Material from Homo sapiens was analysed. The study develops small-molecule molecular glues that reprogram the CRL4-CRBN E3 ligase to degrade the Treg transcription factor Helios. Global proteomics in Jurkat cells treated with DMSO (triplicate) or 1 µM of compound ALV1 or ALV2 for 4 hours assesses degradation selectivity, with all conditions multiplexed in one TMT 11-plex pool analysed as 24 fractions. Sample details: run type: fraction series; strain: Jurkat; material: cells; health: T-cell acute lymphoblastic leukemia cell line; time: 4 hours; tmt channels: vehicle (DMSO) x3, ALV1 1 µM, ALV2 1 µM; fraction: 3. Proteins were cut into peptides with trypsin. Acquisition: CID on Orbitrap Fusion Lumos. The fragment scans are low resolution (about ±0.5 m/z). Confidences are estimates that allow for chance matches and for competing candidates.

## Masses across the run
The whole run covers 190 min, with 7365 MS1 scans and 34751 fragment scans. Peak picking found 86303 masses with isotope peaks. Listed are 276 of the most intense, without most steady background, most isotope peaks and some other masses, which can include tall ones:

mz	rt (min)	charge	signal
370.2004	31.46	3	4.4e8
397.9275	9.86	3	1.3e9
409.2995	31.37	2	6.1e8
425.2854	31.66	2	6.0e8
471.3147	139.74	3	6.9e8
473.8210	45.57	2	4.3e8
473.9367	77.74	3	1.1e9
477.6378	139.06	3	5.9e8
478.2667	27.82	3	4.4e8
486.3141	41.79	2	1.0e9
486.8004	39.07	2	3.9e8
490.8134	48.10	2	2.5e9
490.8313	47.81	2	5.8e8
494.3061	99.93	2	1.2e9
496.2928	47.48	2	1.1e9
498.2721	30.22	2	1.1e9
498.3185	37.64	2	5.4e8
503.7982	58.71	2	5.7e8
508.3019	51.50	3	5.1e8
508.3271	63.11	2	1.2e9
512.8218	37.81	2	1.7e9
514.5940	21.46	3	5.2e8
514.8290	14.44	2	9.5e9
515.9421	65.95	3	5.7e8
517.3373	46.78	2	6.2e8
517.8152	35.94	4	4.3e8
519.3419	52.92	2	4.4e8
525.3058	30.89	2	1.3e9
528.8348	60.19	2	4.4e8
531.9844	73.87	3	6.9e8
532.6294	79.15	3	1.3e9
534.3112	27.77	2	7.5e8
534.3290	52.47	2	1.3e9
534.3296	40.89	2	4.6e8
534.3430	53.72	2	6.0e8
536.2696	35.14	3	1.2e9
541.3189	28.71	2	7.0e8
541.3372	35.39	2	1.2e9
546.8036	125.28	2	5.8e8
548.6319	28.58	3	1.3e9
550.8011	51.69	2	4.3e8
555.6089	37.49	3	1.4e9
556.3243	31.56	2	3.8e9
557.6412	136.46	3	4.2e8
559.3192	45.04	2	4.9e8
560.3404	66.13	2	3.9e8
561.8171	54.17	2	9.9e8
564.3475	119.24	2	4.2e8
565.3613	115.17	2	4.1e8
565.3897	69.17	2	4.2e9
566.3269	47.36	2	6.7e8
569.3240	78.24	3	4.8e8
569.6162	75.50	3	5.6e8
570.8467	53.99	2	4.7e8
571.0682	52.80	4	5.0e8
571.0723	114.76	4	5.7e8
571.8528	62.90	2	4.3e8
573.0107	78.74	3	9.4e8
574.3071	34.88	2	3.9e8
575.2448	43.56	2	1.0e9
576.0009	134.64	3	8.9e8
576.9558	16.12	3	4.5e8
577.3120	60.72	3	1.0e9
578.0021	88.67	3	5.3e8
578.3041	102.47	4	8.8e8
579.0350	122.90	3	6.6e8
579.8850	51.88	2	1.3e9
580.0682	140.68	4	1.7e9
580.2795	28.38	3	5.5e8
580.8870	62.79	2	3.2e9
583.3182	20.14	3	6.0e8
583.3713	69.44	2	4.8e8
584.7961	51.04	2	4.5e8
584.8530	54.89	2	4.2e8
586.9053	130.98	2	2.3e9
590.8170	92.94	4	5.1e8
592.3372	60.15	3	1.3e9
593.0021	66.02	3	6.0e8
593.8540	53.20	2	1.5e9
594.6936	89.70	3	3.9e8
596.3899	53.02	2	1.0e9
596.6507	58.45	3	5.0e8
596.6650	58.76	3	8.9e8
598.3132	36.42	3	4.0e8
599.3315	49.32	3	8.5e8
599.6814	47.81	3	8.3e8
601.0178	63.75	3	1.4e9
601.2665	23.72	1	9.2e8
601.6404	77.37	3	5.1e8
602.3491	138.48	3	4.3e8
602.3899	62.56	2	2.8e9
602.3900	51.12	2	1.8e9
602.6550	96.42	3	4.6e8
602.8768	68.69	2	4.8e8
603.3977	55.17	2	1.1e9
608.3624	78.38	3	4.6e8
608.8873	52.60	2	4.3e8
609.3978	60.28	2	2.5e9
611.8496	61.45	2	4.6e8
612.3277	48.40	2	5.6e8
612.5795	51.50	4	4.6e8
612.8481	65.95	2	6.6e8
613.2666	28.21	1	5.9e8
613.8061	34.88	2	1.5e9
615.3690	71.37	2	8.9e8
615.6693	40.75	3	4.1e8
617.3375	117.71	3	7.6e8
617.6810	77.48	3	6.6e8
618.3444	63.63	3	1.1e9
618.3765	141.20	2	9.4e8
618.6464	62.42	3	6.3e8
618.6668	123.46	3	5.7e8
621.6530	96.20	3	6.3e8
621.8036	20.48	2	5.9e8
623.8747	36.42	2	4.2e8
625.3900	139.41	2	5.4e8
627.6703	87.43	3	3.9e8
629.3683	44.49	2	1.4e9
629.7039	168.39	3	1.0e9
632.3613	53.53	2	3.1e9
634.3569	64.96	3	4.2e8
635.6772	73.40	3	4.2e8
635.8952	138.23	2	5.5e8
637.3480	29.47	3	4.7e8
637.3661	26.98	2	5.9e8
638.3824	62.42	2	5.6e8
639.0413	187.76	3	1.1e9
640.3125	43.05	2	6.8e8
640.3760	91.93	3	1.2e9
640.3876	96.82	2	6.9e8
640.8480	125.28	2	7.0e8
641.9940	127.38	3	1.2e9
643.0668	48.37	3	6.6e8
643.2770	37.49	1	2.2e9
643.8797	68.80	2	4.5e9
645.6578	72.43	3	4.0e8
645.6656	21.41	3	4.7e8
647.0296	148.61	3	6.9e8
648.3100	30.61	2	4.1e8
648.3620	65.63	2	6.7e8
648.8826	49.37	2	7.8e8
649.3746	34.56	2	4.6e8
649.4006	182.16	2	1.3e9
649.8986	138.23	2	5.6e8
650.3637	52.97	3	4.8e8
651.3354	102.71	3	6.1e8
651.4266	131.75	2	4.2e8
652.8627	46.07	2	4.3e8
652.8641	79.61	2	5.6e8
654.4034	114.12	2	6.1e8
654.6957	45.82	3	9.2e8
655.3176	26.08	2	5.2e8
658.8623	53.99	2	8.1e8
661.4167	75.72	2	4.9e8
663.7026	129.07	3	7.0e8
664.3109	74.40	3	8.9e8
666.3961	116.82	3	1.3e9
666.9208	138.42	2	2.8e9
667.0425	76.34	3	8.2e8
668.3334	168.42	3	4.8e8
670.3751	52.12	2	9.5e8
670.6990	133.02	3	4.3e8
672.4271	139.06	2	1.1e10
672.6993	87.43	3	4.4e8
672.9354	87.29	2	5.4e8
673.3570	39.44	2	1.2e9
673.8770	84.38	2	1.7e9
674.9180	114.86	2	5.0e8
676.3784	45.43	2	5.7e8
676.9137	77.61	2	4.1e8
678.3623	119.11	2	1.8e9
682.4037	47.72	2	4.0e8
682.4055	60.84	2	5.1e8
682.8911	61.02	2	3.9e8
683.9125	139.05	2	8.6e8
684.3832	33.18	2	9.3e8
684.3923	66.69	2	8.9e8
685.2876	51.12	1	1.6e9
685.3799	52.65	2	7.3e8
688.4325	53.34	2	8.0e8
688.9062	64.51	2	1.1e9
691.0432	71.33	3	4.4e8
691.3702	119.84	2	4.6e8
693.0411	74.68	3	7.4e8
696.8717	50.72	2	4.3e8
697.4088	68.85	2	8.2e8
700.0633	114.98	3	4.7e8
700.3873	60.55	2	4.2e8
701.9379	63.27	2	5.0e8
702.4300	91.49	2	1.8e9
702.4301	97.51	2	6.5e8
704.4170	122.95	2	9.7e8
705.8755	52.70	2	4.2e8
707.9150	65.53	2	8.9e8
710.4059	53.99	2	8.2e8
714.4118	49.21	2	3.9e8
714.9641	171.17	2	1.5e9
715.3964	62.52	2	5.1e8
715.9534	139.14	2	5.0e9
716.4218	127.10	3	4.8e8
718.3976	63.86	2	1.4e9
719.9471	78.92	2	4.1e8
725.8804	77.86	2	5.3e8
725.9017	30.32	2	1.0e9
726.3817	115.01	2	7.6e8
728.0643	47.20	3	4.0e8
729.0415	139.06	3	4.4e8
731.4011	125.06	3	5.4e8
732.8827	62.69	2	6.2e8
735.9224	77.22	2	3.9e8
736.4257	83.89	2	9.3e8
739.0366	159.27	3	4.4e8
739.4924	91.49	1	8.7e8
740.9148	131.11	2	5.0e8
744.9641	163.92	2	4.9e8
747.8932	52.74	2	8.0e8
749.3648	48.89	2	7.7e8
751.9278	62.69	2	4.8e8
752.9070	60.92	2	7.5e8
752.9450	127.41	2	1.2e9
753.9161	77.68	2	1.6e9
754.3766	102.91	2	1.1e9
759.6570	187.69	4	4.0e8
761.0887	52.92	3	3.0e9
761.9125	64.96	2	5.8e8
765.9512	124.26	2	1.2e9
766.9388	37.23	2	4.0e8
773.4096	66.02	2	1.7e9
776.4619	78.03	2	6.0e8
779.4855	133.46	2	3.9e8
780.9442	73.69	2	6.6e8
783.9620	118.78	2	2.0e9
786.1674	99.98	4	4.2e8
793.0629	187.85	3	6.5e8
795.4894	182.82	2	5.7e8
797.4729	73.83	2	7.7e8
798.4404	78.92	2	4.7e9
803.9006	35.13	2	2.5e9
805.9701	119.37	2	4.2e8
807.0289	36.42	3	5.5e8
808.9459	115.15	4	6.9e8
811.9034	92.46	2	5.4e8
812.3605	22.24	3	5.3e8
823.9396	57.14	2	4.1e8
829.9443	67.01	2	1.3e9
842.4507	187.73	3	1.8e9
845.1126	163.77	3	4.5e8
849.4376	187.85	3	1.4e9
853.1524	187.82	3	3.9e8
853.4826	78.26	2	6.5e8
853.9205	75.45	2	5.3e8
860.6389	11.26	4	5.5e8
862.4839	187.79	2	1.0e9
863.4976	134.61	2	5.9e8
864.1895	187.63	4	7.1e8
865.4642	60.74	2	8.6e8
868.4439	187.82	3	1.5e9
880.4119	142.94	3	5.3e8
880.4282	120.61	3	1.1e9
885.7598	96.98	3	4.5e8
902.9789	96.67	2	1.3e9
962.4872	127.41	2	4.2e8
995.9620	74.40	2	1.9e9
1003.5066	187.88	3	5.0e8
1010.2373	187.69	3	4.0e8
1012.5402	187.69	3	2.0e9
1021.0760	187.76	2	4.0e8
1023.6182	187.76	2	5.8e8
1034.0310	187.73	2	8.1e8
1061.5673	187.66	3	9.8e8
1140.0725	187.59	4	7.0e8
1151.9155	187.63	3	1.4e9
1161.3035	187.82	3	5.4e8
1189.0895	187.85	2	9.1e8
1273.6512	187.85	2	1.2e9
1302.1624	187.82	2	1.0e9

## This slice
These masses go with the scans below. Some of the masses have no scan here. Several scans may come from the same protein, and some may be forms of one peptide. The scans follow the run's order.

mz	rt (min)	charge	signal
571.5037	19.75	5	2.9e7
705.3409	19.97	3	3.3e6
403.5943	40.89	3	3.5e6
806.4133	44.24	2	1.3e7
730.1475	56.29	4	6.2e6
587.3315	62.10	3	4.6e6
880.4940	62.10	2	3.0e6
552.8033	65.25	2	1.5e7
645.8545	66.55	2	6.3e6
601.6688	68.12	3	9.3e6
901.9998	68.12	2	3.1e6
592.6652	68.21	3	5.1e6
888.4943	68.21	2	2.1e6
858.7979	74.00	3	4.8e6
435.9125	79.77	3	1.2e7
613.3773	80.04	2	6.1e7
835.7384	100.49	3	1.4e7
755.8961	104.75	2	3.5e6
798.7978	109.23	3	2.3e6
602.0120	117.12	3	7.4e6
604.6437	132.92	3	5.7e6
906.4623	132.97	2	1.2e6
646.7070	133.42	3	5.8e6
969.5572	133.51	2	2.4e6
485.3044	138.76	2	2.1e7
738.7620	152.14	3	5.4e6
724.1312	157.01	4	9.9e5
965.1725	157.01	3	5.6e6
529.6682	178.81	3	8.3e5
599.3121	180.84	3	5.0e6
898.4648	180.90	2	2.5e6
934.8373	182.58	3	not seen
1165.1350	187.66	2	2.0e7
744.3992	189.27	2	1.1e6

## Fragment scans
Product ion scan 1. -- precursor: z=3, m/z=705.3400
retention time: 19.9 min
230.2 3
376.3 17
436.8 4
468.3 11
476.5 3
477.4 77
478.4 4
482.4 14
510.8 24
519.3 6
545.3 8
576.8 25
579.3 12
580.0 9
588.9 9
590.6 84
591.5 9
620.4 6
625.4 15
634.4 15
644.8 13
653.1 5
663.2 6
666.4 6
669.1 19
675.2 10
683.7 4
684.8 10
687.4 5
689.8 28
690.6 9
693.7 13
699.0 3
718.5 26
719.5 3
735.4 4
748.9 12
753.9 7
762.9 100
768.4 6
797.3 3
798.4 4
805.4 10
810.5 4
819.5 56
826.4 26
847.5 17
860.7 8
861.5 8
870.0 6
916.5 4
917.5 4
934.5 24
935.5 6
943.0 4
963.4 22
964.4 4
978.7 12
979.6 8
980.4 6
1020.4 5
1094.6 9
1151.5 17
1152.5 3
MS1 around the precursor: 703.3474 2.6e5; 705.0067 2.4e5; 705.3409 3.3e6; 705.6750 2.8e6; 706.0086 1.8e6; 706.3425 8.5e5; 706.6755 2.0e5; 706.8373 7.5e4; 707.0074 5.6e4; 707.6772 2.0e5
Fragment ions: 762.9 [b11++], 590.6 [b8++ or y3], 477.4 [y2], 819.5 [b12++], 689.8 [b10-H2O++], 826.4 [b5], 718.5 [y4], 934.5 [y6], 510.8 [b7++], 963.4 [b6], 847.5 [y5], 376.3 [y1], 1151.5 [y8], 634.4 [b9++], 625.4 [b9-H2O++], 482.4 [b6++], 644.8 [y9++], 579.3 [b3], 1094.6 [y7], 753.9 [b11-H2O++], 870.0 [b13++], 768.4 [y11++], 666.4 [b4], 1020.4 [b7], 798.4 [a5], 478.4 [y2 M+1], 964.4 [b6 M+1], 810.5 [b12-H2O++], 917.5 [y6-NH3], 916.5 [y6-H2O], 1152.5 [y8 M+1], 719.5 [y4 M+1]
Sequences that fit: {"[+229.1629]-YGESC[+57.0215]HGC[+57.0215]SEQITK[+229.1629]": "99%"}

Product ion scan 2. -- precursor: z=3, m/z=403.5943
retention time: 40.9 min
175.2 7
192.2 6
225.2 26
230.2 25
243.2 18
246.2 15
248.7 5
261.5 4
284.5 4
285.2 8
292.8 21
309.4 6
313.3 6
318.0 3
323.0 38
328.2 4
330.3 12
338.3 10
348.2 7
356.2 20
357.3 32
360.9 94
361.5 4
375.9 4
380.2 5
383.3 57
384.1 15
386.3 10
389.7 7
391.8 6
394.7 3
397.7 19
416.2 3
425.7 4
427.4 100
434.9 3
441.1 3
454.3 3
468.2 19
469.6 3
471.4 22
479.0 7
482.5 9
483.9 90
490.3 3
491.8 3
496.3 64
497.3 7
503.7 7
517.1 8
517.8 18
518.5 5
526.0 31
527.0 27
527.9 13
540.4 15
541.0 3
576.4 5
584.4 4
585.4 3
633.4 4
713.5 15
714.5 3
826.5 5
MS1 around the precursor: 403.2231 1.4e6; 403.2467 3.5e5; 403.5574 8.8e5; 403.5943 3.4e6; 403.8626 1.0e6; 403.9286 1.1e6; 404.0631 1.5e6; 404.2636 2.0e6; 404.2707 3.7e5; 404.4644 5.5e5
Fragment ions: 427.4 [y5++], 360.9 [y7+++], 483.9 [y6++], 496.3 [y4], 383.3 [y3], 323.0 [y6+++], 357.3 [b4++], 225.2 [b2-H2O], 356.2 [b3], 397.7 [precursor-H2O+++], 517.8 [b7++], 243.2 [b2], 540.4 [y7++], 246.2 [y2], 384.1 [y3 M+1], 713.5 [b4], 338.3 [b3-H2O], 482.5 [b6++], 285.2 [y5+++], 175.2 [y1], 497.3 [y4 M+1], 248.7 [y4++], 826.5 [b5], 328.2 [a3], 714.5 [b4 M+1]
Sequences that fit: {"[+42.0106]-SILK[+229.1629]IHAR": "99%"}

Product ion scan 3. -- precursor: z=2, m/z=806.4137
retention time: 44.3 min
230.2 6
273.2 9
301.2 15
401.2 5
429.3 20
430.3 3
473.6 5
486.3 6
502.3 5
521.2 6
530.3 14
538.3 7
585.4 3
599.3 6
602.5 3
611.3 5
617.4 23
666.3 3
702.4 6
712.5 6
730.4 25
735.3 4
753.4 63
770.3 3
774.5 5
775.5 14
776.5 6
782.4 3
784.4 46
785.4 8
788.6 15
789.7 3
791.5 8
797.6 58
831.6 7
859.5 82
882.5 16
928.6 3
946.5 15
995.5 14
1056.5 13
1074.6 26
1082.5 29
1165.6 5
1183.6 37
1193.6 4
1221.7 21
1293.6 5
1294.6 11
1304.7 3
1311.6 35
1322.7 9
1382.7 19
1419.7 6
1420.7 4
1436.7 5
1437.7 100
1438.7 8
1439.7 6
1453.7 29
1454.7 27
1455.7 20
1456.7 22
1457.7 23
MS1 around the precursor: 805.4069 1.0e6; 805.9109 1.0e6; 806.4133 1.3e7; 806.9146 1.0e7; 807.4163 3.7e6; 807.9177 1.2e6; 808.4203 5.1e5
Fragment ions: 1437.7 [b11], 859.5 [b6], 753.4 [y6], 797.6 [precursor-H2O++], 1183.6 [y10], 1311.6 [y11], 1082.5 [y9], 1074.6 [b8], 730.4 [b5], 617.4 [b4], 1221.7 [b9], 429.3 [b2], 882.5 [y7], 946.5 [b7], 301.2 [b1], 530.3 [b3], 995.5 [y8], 1056.5 [b8-H2O], 1294.6 [y11-NH3], 1322.7 [b10], 273.2 [y2-NH3 or a1], 1438.7 [b11 M+1], 538.3 [y4], 831.6 [a6], 702.4 [a5], 712.5 [b5-H2O], 1419.7 [b11-H2O], 521.2 [y4-NH3], 599.3 [b4-H2O], 401.2 [a2], 1293.6 [y11-H2O], 502.3 [a3], 1165.6 [y10-H2O], 735.3 [y6-H2O], 1193.6 [a9], 666.3 [y5], 928.6 [b7-H2O], 1304.7 [b10-H2O], 430.3 [b2 M+1]
Sequences that fit: {"[+229.1629]-AQTSLESQFTDR": "99%"}

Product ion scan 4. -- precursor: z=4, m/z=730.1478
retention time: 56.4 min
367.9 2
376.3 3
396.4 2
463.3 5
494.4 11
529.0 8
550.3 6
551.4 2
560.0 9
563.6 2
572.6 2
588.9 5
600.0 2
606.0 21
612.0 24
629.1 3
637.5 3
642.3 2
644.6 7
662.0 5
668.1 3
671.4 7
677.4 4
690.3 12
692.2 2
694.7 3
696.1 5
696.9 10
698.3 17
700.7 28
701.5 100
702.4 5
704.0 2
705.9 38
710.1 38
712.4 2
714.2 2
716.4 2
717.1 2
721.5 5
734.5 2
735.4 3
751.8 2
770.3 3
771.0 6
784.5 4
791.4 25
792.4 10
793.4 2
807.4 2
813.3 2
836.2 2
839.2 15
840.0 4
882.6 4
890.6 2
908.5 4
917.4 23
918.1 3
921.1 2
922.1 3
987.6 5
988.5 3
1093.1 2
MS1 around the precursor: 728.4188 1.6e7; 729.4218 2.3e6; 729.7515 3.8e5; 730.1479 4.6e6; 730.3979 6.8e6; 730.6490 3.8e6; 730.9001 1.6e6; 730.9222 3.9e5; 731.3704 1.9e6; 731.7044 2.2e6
Fragment ions: 710.1 [b16+++], 705.9 [precursor-H3PO4++++], 791.4 [y6], 612.0 [b14-H3PO4+++], 917.4 [b14-H3PO4++], 839.2 [b12++], 690.3 [y11++], 494.4 [y8++ or y13-H3PO4+++], 792.4 [y6 M+1], 560.0 [b12+++], 550.3 [y3], 987.6 [y8], 463.3 [y2], 988.5 [y8 M+1], 637.5 [y4], 376.3 [y1], 734.5 [y5], 890.6 [y7], 551.4 [y3 M+1]
Sequences that fit: {"[+229.1629]-ALPTSK[+229.1629]PEGSLHSS[+79.9663]PVGPSSSK[+229.1629]": "80%", "[+229.1629]-ALPTSK[+229.1629]PEGSLHS[+79.9663]SPVGPSSSK[+229.1629]": "15%"}
The fragments leave the site open.

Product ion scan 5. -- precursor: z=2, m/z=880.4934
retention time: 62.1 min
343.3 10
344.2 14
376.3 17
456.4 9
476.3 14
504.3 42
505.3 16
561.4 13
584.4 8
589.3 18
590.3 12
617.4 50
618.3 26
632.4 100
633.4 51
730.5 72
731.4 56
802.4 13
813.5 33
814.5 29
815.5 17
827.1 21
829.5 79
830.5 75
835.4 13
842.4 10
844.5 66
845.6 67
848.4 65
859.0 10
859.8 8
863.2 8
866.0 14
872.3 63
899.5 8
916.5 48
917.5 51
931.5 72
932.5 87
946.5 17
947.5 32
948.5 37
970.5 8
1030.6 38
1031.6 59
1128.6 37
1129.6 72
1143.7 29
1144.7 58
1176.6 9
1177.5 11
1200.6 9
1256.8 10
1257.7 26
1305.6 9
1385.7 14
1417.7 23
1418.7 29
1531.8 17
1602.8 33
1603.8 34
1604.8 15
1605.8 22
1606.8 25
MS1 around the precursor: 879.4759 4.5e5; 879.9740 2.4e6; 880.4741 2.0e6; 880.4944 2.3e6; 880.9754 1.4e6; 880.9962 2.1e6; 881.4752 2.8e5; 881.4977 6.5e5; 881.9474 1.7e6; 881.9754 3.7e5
Fragment ions: 632.4 [y5], 829.5 [b5], 931.5 [y8], 730.5 [b4], 844.5 [y7], 633.4 [y5 M+1], 617.4 [b3], 916.5 [b6], 504.3 [b2 or y3], 1030.6 [y9], 1128.6 [b8], 1143.7 [y10], 618.3 [b3 M+1], 589.3 [a3], 376.3 [y1], 344.2 [b1], 476.3 [a2], 561.4 [y4], 1256.8 [y11], 899.5 [b6-NH3]
Sequences that fit: {"[+229.1629]-NC[+57.0215]IIVSPDAGGAK[+229.1629]": "99%"}

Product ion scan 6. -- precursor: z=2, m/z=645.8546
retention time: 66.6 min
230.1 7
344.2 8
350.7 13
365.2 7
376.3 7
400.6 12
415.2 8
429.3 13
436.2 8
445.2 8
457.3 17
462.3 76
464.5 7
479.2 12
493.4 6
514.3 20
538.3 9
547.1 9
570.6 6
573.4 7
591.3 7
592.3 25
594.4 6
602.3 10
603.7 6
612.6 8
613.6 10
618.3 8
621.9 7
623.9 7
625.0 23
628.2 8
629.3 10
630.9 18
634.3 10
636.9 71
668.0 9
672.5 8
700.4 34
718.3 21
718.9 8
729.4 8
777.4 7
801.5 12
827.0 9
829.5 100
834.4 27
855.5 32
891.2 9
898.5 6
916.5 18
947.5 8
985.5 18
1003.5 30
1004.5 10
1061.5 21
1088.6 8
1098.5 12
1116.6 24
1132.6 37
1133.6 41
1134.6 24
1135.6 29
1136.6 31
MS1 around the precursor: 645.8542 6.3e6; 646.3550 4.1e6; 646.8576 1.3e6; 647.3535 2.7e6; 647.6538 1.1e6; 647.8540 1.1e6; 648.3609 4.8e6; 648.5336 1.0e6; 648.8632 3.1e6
Fragment ions: 829.5 [b6], 462.3 [y4], 636.9 [precursor-H2O++], 700.4 [b5], 1003.5 [b8], 834.4 [y7], 1116.6 [b9], 514.3 [b4], 916.5 [b7], 985.5 [b8-H2O], 457.3 [b3], 429.3 [a3], 1098.5 [b9-H2O], 801.5 [a6], 1004.5 [y9], 445.2 [y4-NH3], 344.2 [b2], 947.5 [y8], 1088.6 [a9], 777.4 [y6], 591.3 [y5], 573.4 [y5-H2O], 898.5 [b7-H2O]
Sequences that fit: {"[+229.1629]-GGLGWESSLR": "99%"}

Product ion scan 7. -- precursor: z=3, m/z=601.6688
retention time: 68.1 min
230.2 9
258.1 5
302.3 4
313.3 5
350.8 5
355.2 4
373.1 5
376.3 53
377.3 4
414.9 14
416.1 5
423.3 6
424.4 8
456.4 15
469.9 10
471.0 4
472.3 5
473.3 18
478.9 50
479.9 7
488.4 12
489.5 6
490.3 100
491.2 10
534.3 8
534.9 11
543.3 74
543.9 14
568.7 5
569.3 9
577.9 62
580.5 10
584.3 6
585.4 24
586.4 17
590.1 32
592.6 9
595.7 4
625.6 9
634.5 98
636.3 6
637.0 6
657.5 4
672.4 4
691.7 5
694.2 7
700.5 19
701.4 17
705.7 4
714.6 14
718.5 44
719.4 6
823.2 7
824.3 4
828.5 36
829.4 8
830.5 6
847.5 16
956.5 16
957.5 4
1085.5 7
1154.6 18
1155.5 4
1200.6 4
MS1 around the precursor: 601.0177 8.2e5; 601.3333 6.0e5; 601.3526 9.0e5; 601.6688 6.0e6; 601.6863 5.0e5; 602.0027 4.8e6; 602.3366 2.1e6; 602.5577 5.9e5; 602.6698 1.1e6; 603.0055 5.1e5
Fragment ions: 490.3 [y2], 543.3 [b7++], 376.3 [y1], 478.9 [b6++], 718.5 [y4], 828.5 [b5], 585.4 [b3], 700.5 [b4], 473.3 [y2-NH3], 847.5 [y5], 956.5 [b6], 456.4 [b2], 714.6 [b10++], 414.9 [b5++], 488.4 [y6++], 491.2 [y2 M+1], 469.9 [b6-H2O++], 534.3 [b7-H2O++], 829.4 [b5 M+1], 424.4 [y5++], 1085.5 [b7], 719.4 [y4 M+1], 472.3 [y2-H2O], 1200.6 [b8], 302.3 [y3++], 657.5 [b9++], 377.3 [y1 M+1], 672.4 [a4]
Sequences that fit: {"[+229.1629]-IIEDQQES[+27.9949]LNK[+229.1629]": "90%"}

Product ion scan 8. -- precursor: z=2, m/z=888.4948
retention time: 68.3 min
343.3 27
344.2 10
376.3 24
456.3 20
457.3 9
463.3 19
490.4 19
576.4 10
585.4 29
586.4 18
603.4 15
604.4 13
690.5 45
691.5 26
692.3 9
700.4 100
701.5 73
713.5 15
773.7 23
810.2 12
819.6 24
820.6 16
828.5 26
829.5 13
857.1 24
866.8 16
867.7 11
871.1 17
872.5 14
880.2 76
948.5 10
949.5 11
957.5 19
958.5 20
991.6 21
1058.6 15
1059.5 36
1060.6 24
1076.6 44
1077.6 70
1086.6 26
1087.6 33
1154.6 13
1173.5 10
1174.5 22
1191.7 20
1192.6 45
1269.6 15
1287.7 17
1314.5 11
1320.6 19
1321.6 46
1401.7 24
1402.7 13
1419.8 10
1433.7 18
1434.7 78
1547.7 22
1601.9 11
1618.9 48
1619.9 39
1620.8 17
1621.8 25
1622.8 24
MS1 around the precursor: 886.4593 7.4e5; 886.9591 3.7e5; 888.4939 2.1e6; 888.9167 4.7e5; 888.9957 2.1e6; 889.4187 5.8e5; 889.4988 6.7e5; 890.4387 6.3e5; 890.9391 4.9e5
Relative to scan 7, the neutral mass is about 27.01 Da lighter. Shared peaks include that scan's b2, b3, b4, b5, y1 and y2. Moved by the same mass: that scan's b8 to 1173.5.
Fragment ions: 700.4 [b4], 690.5 [y4], 1076.6 [y7], 1059.5 [y7-NH3], 585.4 [b3], 343.3 [b1], 828.5 [b5], 691.5 [y4 M+1], 1086.6 [b7], 819.6 [y5], 376.3 [y1], 1060.6 [y7-NH3 M+1], 1174.5 [y8-NH3], 456.3 [b2], 1191.7 [y8], 957.5 [b6], 1320.6 [y9], 490.4 [y2], 1433.7 [y10], 820.6 [y5 M+1], 603.4 [y3], 1058.6 [y7-H2O or a7], 1269.6 [b9-NH3], 829.5 [b5 M+1], 948.5 [y6], 1173.5 [b8]
Sequences that fit: {"[+229.1629]-IIEDQQ[+0.9840]ESLNK[+229.1629]": "95%"}

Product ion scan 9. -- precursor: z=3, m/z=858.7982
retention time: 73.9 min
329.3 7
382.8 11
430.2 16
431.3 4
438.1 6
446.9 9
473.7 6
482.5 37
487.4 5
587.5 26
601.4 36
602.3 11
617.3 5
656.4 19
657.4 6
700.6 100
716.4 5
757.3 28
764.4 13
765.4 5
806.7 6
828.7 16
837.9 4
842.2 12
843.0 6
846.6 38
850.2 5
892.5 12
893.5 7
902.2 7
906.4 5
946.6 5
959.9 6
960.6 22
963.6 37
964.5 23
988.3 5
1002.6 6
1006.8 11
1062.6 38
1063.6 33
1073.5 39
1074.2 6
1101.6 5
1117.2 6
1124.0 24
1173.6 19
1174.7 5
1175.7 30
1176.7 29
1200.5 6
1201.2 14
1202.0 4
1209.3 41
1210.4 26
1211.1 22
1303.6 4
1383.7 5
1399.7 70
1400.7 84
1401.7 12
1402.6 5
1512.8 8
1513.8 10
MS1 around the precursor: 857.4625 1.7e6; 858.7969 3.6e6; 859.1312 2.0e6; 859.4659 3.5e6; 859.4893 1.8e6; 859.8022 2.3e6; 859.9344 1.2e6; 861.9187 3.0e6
Fragment ions: 700.6 [y10++], 1399.7 [y10], 1073.5 [b15++], 1062.6 [b8], 963.6 [b7], 482.5 [b7++], 601.4 [b4], 1175.7 [b9], 757.3 [y11++], 587.5 [y8++], 1124.0 [y18++], 964.5 [b7 M+1], 656.4 [y6], 1173.6 [y8], 430.2 [y4], 764.4 [b5], 892.5 [b6], 842.2 [y13++], 382.8 [b5++], 602.3 [b4 M+1], 446.9 [b6++], 1512.8 [y11], 329.3 [b1], 893.5 [b6 M+1], 959.9 [b13++], 657.4 [y6 M+1], 806.7 [y12++], 1200.5 [b18++], 946.6 [b7-NH3], 1383.7 [b11-H2O], 487.4 [b3], 1174.7 [y8 M+1], 765.4 [b5 M+1], 431.3 [y4 M+1]
Sequences that fit: {"[+229.1629]-VGTNYQAVIPEC[+57.0215]K[+229.1629]PESPAR": "99%"}

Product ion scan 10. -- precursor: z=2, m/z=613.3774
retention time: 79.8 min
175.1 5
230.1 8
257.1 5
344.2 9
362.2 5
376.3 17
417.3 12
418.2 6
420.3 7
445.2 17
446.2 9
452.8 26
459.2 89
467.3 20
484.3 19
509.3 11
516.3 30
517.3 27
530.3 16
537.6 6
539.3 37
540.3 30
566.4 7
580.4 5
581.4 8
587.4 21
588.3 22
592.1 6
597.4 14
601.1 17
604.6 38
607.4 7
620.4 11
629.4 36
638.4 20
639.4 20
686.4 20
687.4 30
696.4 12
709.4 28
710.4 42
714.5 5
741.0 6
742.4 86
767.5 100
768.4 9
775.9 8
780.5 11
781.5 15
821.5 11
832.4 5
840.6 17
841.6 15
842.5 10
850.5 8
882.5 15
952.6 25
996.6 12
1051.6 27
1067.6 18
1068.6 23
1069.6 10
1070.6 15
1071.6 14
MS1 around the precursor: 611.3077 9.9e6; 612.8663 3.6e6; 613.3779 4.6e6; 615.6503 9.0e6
Fragment ions: 767.5 [y7], 459.2 [b2], 742.4 [b5], 604.6 [precursor-H2O++], 629.4 [b4], 1051.6 [b8], 952.6 [b7], 467.3 [y4-NH3], 484.3 [y4], 530.3 [b3], 882.5 [y8], 597.4 [y5], 696.4 [y6], 821.5 [b6-H2O], 344.2 [b1], 768.4 [y7 M+1], 175.1 [y1], 714.5 [a5], 257.1 [y2-NH3], 580.4 [y5-NH3]
Sequences that fit: {"[+229.1629]-NDAVLPLVR": "99%"}

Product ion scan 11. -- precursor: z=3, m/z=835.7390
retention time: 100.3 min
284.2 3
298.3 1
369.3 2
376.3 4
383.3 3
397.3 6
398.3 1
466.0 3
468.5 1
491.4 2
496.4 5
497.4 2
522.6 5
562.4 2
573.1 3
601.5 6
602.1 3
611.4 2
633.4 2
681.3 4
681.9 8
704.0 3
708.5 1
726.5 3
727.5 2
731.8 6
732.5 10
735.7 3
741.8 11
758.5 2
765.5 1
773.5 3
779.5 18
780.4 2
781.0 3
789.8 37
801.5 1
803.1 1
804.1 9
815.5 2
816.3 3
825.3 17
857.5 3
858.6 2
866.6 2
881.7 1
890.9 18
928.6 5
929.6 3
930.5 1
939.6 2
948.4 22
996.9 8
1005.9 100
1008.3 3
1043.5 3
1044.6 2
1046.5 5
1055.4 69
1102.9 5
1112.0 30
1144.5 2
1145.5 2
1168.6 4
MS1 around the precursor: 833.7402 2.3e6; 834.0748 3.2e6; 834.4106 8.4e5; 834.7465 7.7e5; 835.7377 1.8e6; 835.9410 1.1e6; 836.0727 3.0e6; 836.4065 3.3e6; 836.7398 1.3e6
Fragment ions: 1055.4 [y17++], 789.8 [y12++], 1112.0 [y18++], 948.4 [y15++], 890.9 [y14++], 779.5 [b15-H2O++ or y19+++], 825.3 [y13++], 741.8 [y18+++], 996.9 [y16-H2O++ or y16-NH3++], 601.5 [y9++], 397.3 [b4], 496.4 [b5], 928.6 [b9], 376.3 [y1], 466.0 [y6++], 284.2 [b3], 929.6 [b9 M+1], 726.5 [b7], 857.5 [b8], 1008.3 [b19++], 562.4 [y3], 491.4 [y2], 858.6 [b8 M+1], 497.4 [b5 M+1], 727.5 [b7 M+1], 398.3 [b4 M+1]
Sequences that fit: {"VAILVDDMADTC[+57.0215]GTIC[+57.0215]HAADK[+229.1629]": "99%"}

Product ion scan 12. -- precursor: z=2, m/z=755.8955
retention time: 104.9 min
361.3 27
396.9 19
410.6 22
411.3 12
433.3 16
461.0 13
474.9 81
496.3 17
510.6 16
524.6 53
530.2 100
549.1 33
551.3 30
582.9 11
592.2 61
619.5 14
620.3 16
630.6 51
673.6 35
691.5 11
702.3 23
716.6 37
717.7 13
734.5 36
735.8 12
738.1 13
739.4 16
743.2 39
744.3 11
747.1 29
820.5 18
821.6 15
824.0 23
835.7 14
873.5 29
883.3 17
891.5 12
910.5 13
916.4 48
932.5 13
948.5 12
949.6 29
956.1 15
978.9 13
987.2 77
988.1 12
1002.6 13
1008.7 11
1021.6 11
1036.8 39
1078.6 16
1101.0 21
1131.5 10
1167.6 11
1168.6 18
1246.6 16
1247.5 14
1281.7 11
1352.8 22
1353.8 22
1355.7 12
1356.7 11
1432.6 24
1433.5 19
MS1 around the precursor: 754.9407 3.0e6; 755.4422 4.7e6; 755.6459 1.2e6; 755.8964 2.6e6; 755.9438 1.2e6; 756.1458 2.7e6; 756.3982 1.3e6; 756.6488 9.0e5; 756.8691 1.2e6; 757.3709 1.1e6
Fragment ions: 734.5 [b4], 747.1 [precursor-H2O++], 702.3 [y4-H2O], 1168.6 [y8], 619.5 [y3 or b3], 1021.6 [b7]
Sequences that fit: {"[+229.1629]-IEM[+15.9949]DGTENK[+229.1629]": "60%", "[+229.1629]-M[+15.9949]SDLQEEGK[+229.1629]": "10%", "something unlisted": "30%"}
The evidence is split between these peptides.

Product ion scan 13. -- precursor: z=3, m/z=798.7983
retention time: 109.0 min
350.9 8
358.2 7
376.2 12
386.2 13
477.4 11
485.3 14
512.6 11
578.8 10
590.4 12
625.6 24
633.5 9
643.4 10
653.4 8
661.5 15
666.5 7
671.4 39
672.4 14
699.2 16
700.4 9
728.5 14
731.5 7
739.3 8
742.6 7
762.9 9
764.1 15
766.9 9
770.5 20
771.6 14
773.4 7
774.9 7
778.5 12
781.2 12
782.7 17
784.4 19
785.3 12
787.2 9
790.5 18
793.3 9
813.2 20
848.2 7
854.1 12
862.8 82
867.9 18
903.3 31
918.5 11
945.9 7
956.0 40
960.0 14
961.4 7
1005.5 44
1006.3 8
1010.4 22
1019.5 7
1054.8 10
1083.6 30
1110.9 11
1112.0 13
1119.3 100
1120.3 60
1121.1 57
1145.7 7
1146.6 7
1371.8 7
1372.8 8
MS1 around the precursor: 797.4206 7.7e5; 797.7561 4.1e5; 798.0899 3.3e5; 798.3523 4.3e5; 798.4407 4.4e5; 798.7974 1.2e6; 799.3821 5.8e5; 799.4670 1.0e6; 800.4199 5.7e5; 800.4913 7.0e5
Fragment ions: 862.8 [y13++], 1005.5 [y16++], 956.0 [y15++], 671.4 [b5], 903.3 [b15++], 625.6 [b10++], 1010.4 [b17++], 770.5 [b6], 813.2 [y12++], 867.9 [b14++], 790.5 [y5], 661.5 [y4], 960.0 [b16++], 672.4 [b5 M+1], 485.3 [b3], 386.2 [b2], 376.2 [y1], 590.4 [y3], 512.6 [b8++], 477.4 [y2], 918.5 [y6], 643.4 [a5 or y4-H2O], 1054.8 [y17++], 653.4 [b5-H2O], 773.4 [y5-NH3], 1145.7 [y8], 1371.8 [y10]
Sequences that fit: {"[+229.1629]-GVVGEVPRPEQVQEALTK[+229.1629]": "99%"}

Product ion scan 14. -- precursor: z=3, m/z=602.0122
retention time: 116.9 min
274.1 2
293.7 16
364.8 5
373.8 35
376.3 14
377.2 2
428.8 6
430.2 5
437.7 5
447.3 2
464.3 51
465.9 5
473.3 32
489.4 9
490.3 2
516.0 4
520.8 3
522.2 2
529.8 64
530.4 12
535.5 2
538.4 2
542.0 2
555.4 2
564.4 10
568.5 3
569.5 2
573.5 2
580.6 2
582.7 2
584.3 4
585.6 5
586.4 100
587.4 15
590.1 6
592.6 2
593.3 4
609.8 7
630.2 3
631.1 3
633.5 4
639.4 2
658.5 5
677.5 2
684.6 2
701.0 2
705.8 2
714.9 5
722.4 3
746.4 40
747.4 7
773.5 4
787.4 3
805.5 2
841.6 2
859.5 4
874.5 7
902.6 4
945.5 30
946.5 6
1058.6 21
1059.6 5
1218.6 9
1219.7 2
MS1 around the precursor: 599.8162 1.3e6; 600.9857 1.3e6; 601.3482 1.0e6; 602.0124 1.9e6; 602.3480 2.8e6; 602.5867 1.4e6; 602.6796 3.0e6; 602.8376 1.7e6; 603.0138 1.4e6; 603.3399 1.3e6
Fragment ions: 586.4 [y3], 529.8 [b7++], 464.3 [b6-H2O++], 746.4 [y4], 373.8 [y4++], 473.3 [b6++], 945.5 [b6], 1058.6 [b7], 293.7 [y3++], 376.3 [y1], 1218.6 [b8], 489.4 [y2], 874.5 [b5], 747.4 [y4 M+1], 946.5 [b6 M+1], 428.8 [b5-H2O++], 1059.6 [b7 M+1], 437.7 [b5++], 714.9 [b10++], 465.9 [y6++], 430.2 [y5++], 658.5 [b9++], 859.5 [y5], 773.5 [b4], 568.5 [y3-H2O], 520.8 [b7-H2O++], 1219.7 [b8 M+1], 377.2 [y1 M+1], 490.3 [y2 M+1]
Sequences that fit: {"[+229.1629]-TQQWTAIC[+57.0215]PLK[+229.1629]": "99%"}

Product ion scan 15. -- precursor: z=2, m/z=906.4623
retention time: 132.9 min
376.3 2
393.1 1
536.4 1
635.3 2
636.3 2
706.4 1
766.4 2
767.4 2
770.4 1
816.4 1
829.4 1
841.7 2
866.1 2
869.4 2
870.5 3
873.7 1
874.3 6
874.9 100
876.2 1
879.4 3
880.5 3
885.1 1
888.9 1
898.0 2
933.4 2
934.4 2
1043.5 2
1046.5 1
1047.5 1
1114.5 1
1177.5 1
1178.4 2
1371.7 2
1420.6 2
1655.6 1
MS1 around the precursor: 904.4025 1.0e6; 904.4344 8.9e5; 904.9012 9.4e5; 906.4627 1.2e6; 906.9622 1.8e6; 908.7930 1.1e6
Fragment ions: 879.4 [b5], 635.3 [b3], 766.4 [b4], 376.3 [y1], 770.4 [y4]
Sequences that fit: {"[+229.1629]-YLEMIYSM[+15.9949]C[+57.0215]K[+229.1629]": "90%"}

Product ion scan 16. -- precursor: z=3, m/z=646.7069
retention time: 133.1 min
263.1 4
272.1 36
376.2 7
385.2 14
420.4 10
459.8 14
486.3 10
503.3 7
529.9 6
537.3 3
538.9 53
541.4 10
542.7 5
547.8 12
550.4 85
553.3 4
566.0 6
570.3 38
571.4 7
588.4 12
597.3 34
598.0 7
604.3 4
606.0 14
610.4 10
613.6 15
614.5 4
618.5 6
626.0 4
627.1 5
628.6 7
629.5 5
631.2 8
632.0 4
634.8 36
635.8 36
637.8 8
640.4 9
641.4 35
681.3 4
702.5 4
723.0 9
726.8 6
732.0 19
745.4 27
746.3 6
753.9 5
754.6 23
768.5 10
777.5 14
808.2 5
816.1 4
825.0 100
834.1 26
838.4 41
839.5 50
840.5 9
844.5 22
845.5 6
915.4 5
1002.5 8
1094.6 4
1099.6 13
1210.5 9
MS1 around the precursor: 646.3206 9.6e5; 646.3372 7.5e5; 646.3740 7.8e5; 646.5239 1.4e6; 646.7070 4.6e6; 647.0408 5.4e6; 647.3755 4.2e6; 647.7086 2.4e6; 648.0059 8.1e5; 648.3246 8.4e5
Fragment ions: 825.0 [b15-H2O++], 550.4 [y10++], 538.9 [b10-H2O++], 839.5 [b7], 570.3 [b4], 272.1 [y2], 641.4 [b5], 597.3 [b11++], 745.4 [y6], 834.1 [b15++], 844.5 [y7], 385.2 [y3], 777.5 [b14++], 459.8 [b8-H2O++], 1099.6 [y10], 588.4 [b11-H2O++], 547.8 [b10++], 486.3 [y4], 420.4 [b7++], 541.4 [y10-H2O++], 768.5 [b14-H2O++ or y15-NH3++], 840.5 [b7 M+1], 1002.5 [y9], 571.4 [b4 M+1], 503.3 [b9-H2O++], 845.5 [y7 M+1], 746.3 [y6 M+1], 726.8 [b13++], 915.4 [y8], 1094.6 [b10]
Sequences that fit: {"[+229.1629]-GVALAPTPSAVVC[+57.0215]TLPR": "99%"}

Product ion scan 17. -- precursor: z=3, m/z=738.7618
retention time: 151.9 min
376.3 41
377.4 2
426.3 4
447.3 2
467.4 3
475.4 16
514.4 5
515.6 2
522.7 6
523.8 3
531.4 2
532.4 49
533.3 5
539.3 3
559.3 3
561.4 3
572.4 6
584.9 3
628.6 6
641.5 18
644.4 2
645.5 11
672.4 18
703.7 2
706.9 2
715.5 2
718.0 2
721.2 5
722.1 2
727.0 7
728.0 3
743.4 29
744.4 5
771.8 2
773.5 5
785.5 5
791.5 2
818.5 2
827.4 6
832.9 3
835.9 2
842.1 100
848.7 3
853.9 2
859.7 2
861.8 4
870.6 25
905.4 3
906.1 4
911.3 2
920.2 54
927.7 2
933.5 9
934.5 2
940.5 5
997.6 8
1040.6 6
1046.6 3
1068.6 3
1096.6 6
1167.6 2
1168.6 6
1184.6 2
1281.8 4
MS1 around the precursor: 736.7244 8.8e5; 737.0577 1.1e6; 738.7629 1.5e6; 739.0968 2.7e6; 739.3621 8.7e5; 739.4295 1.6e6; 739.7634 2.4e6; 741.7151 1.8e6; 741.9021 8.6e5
Fragment ions: 842.1 [b13++], 920.2 [b15++], 532.4 [y3], 376.3 [y1], 743.4 [b5], 870.6 [b14++], 641.5 [b10++], 672.4 [b4], 475.4 [y2], 645.5 [y4], 933.5 [y6], 1168.6 [b9], 1040.6 [b8], 785.5 [b12++], 773.5 [y5], 533.3 [y3 M+1], 744.4 [b5 M+1], 1281.8 [b10], 1046.6 [y7], 584.9 [b9++], 559.3 [b3], 377.4 [y1 M+1], 531.4 [a3], 934.5 [y6 M+1]
Sequences that fit: {"[+229.1629]-NTNLAPSLQLC[+57.0215]QLGVK[+229.1629]": "99%"}

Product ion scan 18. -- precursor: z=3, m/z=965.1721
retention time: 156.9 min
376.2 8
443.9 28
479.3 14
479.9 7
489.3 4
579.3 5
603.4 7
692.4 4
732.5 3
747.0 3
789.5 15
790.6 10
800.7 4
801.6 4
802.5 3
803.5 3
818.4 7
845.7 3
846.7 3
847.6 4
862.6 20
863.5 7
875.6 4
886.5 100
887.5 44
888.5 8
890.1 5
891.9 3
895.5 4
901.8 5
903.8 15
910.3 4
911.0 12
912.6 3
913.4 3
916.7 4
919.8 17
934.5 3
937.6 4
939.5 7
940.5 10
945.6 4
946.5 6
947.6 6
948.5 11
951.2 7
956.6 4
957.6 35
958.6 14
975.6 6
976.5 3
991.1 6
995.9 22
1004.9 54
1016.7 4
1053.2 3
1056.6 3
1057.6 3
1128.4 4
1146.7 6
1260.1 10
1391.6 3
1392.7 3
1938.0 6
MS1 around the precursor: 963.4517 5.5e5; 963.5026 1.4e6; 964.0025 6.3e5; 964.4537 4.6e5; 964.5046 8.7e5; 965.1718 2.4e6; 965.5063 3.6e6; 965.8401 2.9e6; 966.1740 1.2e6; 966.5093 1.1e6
Fragment ions: 886.5 [y6], 1004.9 [b19++], 887.5 [y6 M+1], 957.6 [y7], 443.9 [y6++], 995.9 [b19-NH3++ or b19-H2O++], 862.6 [b8], 919.8 [b17++], 789.5 [y5], 479.3 [y7++ or b9-H2O++], 940.5 [y7-NH3], 1260.1 [b24++], 790.6 [y5 M+1], 376.2 [y1], 863.5 [b8 M+1], 939.5 [y7-H2O], 603.4 [y3], 947.6 [a9], 975.6 [b9], 579.3 [b5], 1016.7 [y17++], 916.7 [y15++], 692.4 [b6], 489.3 [y2], 976.5 [b9 M+1], 732.5 [y4], 1056.6 [y8], 1391.6 [b13], 1053.2 [b20++]
Sequences that fit: {"HNVEVLGILSDDVETDTVAPGENLK[+229.1629]": "99%"}

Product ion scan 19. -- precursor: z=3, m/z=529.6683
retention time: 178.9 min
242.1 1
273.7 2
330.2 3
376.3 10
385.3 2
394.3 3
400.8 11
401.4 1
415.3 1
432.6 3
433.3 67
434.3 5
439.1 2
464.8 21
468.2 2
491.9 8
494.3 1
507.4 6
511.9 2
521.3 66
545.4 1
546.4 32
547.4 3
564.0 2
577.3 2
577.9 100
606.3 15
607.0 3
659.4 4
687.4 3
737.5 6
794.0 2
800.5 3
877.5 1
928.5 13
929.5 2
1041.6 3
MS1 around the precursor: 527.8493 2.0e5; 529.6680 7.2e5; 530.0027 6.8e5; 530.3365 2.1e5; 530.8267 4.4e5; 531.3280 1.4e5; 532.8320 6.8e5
Fragment ions: 577.9 [b8++], 433.3 [y2], 521.3 [b7++], 546.4 [y3], 464.8 [b6++], 606.3 [b9++], 928.5 [b6], 400.8 [b5++], 376.3 [y1], 507.4 [y7++], 434.3 [y2 M+1], 659.4 [y4], 687.4 [b4], 800.5 [b5], 1041.6 [b7], 394.3 [y5++], 330.2 [y4++], 547.4 [y3 M+1], 929.5 [b6 M+1]
Sequences that fit: {"[+229.1629]-TNELLQIIGK[+229.1629]": "99%"}

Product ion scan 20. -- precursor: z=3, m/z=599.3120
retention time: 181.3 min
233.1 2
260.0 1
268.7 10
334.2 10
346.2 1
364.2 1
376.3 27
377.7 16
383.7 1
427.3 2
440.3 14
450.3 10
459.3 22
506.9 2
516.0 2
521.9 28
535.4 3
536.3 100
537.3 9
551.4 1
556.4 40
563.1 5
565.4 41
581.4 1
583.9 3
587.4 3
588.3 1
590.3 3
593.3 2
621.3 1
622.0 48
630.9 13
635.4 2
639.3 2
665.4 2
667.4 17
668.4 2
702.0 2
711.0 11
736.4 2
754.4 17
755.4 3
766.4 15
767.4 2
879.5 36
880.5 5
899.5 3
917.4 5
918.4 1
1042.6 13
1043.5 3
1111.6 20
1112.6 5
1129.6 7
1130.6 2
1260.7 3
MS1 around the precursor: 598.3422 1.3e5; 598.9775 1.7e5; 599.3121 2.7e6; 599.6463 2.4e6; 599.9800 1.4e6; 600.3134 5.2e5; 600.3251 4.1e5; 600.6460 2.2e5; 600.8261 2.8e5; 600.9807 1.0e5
Compared with scan 15, this peptide measures about 16.00 Da lighter. Shared peaks include that scan's b3, b4, b5 and y1. Moved by the same mass: that scan's y4 to 754.4.
Fragment ions: 536.3 [y2], 622.0 [b8-H2O++], 565.4 [b7++], 556.4 [b7-H2O++], 879.5 [b5], 521.9 [b6++], 376.3 [y1], 459.3 [y5++], 1111.6 [b7-H2O], 667.4 [y3], 754.4 [y4], 377.7 [y4++], 766.4 [b4], 440.3 [b5++], 1042.6 [b6], 630.9 [b8++], 711.0 [b9++], 334.2 [y3++], 450.3 [y5-H2O++], 268.7 [y2++], 537.3 [y2 M+1], 1129.6 [b7], 880.5 [b5 M+1], 1112.6 [b7-H2O M+1], 917.4 [y5], 1260.7 [b8], 1043.5 [b6 M+1], 755.4 [y4 M+1], 899.5 [y5-H2O], 635.4 [b3], 668.4 [y3 M+1], 702.0 [b9-H2O++], 593.3 [precursor-H2O+++], 767.4 [b4 M+1], 1130.6 [b7 M+1], 918.4 [y5 M+1]
Sequences that fit: {"[+229.1629]-YLEMIYSMC[+57.0215]K[+229.1629]": "99%"}

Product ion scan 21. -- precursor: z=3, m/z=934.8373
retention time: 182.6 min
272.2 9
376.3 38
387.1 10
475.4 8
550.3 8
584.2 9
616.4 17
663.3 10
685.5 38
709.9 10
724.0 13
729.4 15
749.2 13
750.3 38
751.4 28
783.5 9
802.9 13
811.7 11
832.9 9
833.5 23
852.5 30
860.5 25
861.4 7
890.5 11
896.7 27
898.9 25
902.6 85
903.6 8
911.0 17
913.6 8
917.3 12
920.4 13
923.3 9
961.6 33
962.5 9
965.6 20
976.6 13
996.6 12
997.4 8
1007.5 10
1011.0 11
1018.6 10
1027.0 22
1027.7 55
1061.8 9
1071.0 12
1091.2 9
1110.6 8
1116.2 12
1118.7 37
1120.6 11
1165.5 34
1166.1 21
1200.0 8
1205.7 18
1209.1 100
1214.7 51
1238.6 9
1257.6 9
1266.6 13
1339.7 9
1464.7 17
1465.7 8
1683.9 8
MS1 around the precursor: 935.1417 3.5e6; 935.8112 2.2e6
Fragment ions: 1209.1 [b25++], 902.6 [y8-H2O], 750.3 [y6], 961.6 [b21-H2O++], 898.9 [b19++], 1027.0 [b22++], 749.2 [b16++], 1266.6 [b26++], 920.4 [y8], 996.6 [b9 or y21++], 1071.0 [b23++], 811.7 [b7], 1120.6 [y10], 1007.5 [y9], 387.1 [y3], 663.3 [y5], 783.5 [b17-H2O++ or a7], 272.2 [y2], 1061.8 [b23-H2O++], 903.6 [y8-H2O M+1], 1110.6 [b11], 550.3 [y4]
Sequences that fit: {"[+229.1629]-VLAAGGLGQGGGGGQSSVLSGISLYDPR": "90%"}

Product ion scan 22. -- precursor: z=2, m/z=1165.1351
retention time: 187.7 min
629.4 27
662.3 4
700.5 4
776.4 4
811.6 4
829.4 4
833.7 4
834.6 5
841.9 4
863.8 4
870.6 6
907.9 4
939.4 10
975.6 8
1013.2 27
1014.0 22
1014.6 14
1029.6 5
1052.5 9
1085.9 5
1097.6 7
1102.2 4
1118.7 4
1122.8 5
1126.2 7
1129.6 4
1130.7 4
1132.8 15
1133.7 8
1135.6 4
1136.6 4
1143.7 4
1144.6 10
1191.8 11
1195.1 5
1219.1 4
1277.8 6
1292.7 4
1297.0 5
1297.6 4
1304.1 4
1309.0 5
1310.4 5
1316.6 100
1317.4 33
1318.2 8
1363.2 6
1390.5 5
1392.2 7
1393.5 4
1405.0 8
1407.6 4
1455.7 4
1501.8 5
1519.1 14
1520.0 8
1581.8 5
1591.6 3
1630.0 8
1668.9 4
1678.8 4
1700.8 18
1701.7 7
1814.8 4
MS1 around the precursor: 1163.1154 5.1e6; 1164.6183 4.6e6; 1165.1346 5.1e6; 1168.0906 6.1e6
Fragment ions: 629.4 [y4], 1700.8 [b13], 939.4 [b6], 1052.5 [b7], 1630.0 [b12], 975.6 [y7], 1701.7 [b13 M+1], 1277.8 [y10], 1501.8 [b11], 834.6 [y13++], 1136.6 [b8-NH3], 662.3 [b4], 776.4 [b5], 1135.6 [b8-H2O], 700.5 [y5]
Sequences that fit: {"[+229.1629]-DVFANYLTSNFQAPGVK[+229.1629]": "99%"}

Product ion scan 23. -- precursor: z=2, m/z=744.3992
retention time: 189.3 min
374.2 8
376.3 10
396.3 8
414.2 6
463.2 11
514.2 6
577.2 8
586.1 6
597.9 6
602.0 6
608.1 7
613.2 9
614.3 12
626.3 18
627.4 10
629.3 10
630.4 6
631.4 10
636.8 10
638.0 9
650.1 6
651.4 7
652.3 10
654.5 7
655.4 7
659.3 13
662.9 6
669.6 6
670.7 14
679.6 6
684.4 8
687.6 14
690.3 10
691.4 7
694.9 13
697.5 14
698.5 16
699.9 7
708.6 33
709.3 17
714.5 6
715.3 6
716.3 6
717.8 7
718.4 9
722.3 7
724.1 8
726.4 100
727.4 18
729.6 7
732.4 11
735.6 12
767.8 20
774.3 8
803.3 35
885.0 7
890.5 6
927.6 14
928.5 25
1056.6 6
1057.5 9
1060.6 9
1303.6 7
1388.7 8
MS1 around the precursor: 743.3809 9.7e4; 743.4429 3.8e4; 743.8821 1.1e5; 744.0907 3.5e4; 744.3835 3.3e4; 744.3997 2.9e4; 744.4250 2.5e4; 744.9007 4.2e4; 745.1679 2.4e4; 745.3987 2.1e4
Fragment ions: none made
Sequences that fit: not identified

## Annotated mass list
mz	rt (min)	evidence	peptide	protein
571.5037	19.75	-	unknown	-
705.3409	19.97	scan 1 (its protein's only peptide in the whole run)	[+229.1629]-YGESC[+57.0215]HGC[+57.0215]SEQITK[+229.1629]	LIMK1 (rests on one peptide)
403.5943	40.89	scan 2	[+42.0106]-SILK[+229.1629]IHAR	ENO1
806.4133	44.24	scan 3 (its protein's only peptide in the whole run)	[+229.1629]-AQTSLESQFTDR	CCDC59 (rests on one peptide)
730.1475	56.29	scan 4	[+229.1629]-ALPTSK[+229.1629]PEGSLHSS[+79.9663]PVGPSSSK[+229.1629] (site uncertain)	ZC3H4
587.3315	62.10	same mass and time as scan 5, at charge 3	[+229.1629]-NC[+57.0215]IIVSPDAGGAK[+229.1629]	PRPS2 (or a close relative)
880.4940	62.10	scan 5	[+229.1629]-NC[+57.0215]IIVSPDAGGAK[+229.1629]	PRPS2 (or a close relative)
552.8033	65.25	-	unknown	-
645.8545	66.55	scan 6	[+229.1629]-GGLGWESSLR	DNMT3A
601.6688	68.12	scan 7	[+229.1629]-IIEDQQES[+27.9949]LNK[+229.1629]	SSB
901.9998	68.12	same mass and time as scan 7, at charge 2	[+229.1629]-IIEDQQES[+27.9949]LNK[+229.1629]	SSB
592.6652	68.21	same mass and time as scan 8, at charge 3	[+229.1629]-IIEDQQ[+0.9840]ESLNK[+229.1629]	SSB
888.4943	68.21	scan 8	[+229.1629]-IIEDQQ[+0.9840]ESLNK[+229.1629]	SSB
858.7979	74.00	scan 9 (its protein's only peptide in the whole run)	[+229.1629]-VGTNYQAVIPEC[+57.0215]K[+229.1629]PESPAR	RCOR2 (rests on one peptide)
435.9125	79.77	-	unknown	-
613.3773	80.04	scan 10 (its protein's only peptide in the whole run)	[+229.1629]-NDAVLPLVR	RASA2 (rests on one peptide)
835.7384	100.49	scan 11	VAILVDDMADTC[+57.0215]GTIC[+57.0215]HAADK[+229.1629]	PRPS2 (or a close relative)
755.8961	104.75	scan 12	[+229.1629]-IEM[+15.9949]DGTENK[+229.1629] (uncertain)	ENO1, if the peptide is right
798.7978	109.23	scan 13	[+229.1629]-GVVGEVPRPEQVQEALTK[+229.1629]	ESPL1
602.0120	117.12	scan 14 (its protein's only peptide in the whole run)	[+229.1629]-TQQWTAIC[+57.0215]PLK[+229.1629]	GAN (rests on one peptide)
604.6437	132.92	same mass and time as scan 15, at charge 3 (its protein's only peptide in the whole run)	[+229.1629]-YLEMIYSM[+15.9949]C[+57.0215]K[+229.1629]	IPO7 (rests on one peptide)
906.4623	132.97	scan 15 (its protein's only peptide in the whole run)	[+229.1629]-YLEMIYSM[+15.9949]C[+57.0215]K[+229.1629]	IPO7 (rests on one peptide)
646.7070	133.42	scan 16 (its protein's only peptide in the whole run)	[+229.1629]-GVALAPTPSAVVC[+57.0215]TLPR	PLCL2 (rests on one peptide)
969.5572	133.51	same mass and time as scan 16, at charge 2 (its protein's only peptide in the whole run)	[+229.1629]-GVALAPTPSAVVC[+57.0215]TLPR	PLCL2 (rests on one peptide)
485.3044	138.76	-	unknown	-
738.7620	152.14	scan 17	[+229.1629]-NTNLAPSLQLC[+57.0215]QLGVK[+229.1629]	ESPL1
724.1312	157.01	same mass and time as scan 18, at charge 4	HNVEVLGILSDDVETDTVAPGENLK[+229.1629]	GSPT1
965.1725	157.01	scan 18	HNVEVLGILSDDVETDTVAPGENLK[+229.1629]	GSPT1
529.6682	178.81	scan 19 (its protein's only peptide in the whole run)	[+229.1629]-TNELLQIIGK[+229.1629]	TRAF3IP1 (rests on one peptide)
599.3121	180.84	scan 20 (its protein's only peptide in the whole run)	[+229.1629]-YLEMIYSMC[+57.0215]K[+229.1629]	IPO7 (rests on one peptide)
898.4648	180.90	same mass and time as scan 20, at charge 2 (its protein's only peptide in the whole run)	[+229.1629]-YLEMIYSMC[+57.0215]K[+229.1629]	IPO7 (rests on one peptide)
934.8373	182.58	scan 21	[+229.1629]-VLAAGGLGQGGGGGQSSVLSGISLYDPR	ZC3H4
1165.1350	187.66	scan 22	[+229.1629]-DVFANYLTSNFQAPGVK[+229.1629]	ZCCHC8
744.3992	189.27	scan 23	unknown	-

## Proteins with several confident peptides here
- Scans 4 and 21: 2 peptides of Zinc finger CCCH domain-containing protein 4 (ZC3H4, Q9UPT8). These scans cover residues 895-916 and 1125-1152 of its 1303 residues.
- Scans 5 and 11: 2 peptides of Ribose-phosphate pyrophosphokinase 2 (PRPS2, P11908). These scans cover residues 164-176 and 215-235 of its 318 residues. Each could also come from a close relative.
- Scans 13 and 17: 2 peptides of Separin (ESPL1, Q14674). These scans cover residues 284-299 and 1977-1994 of its 2120 residues.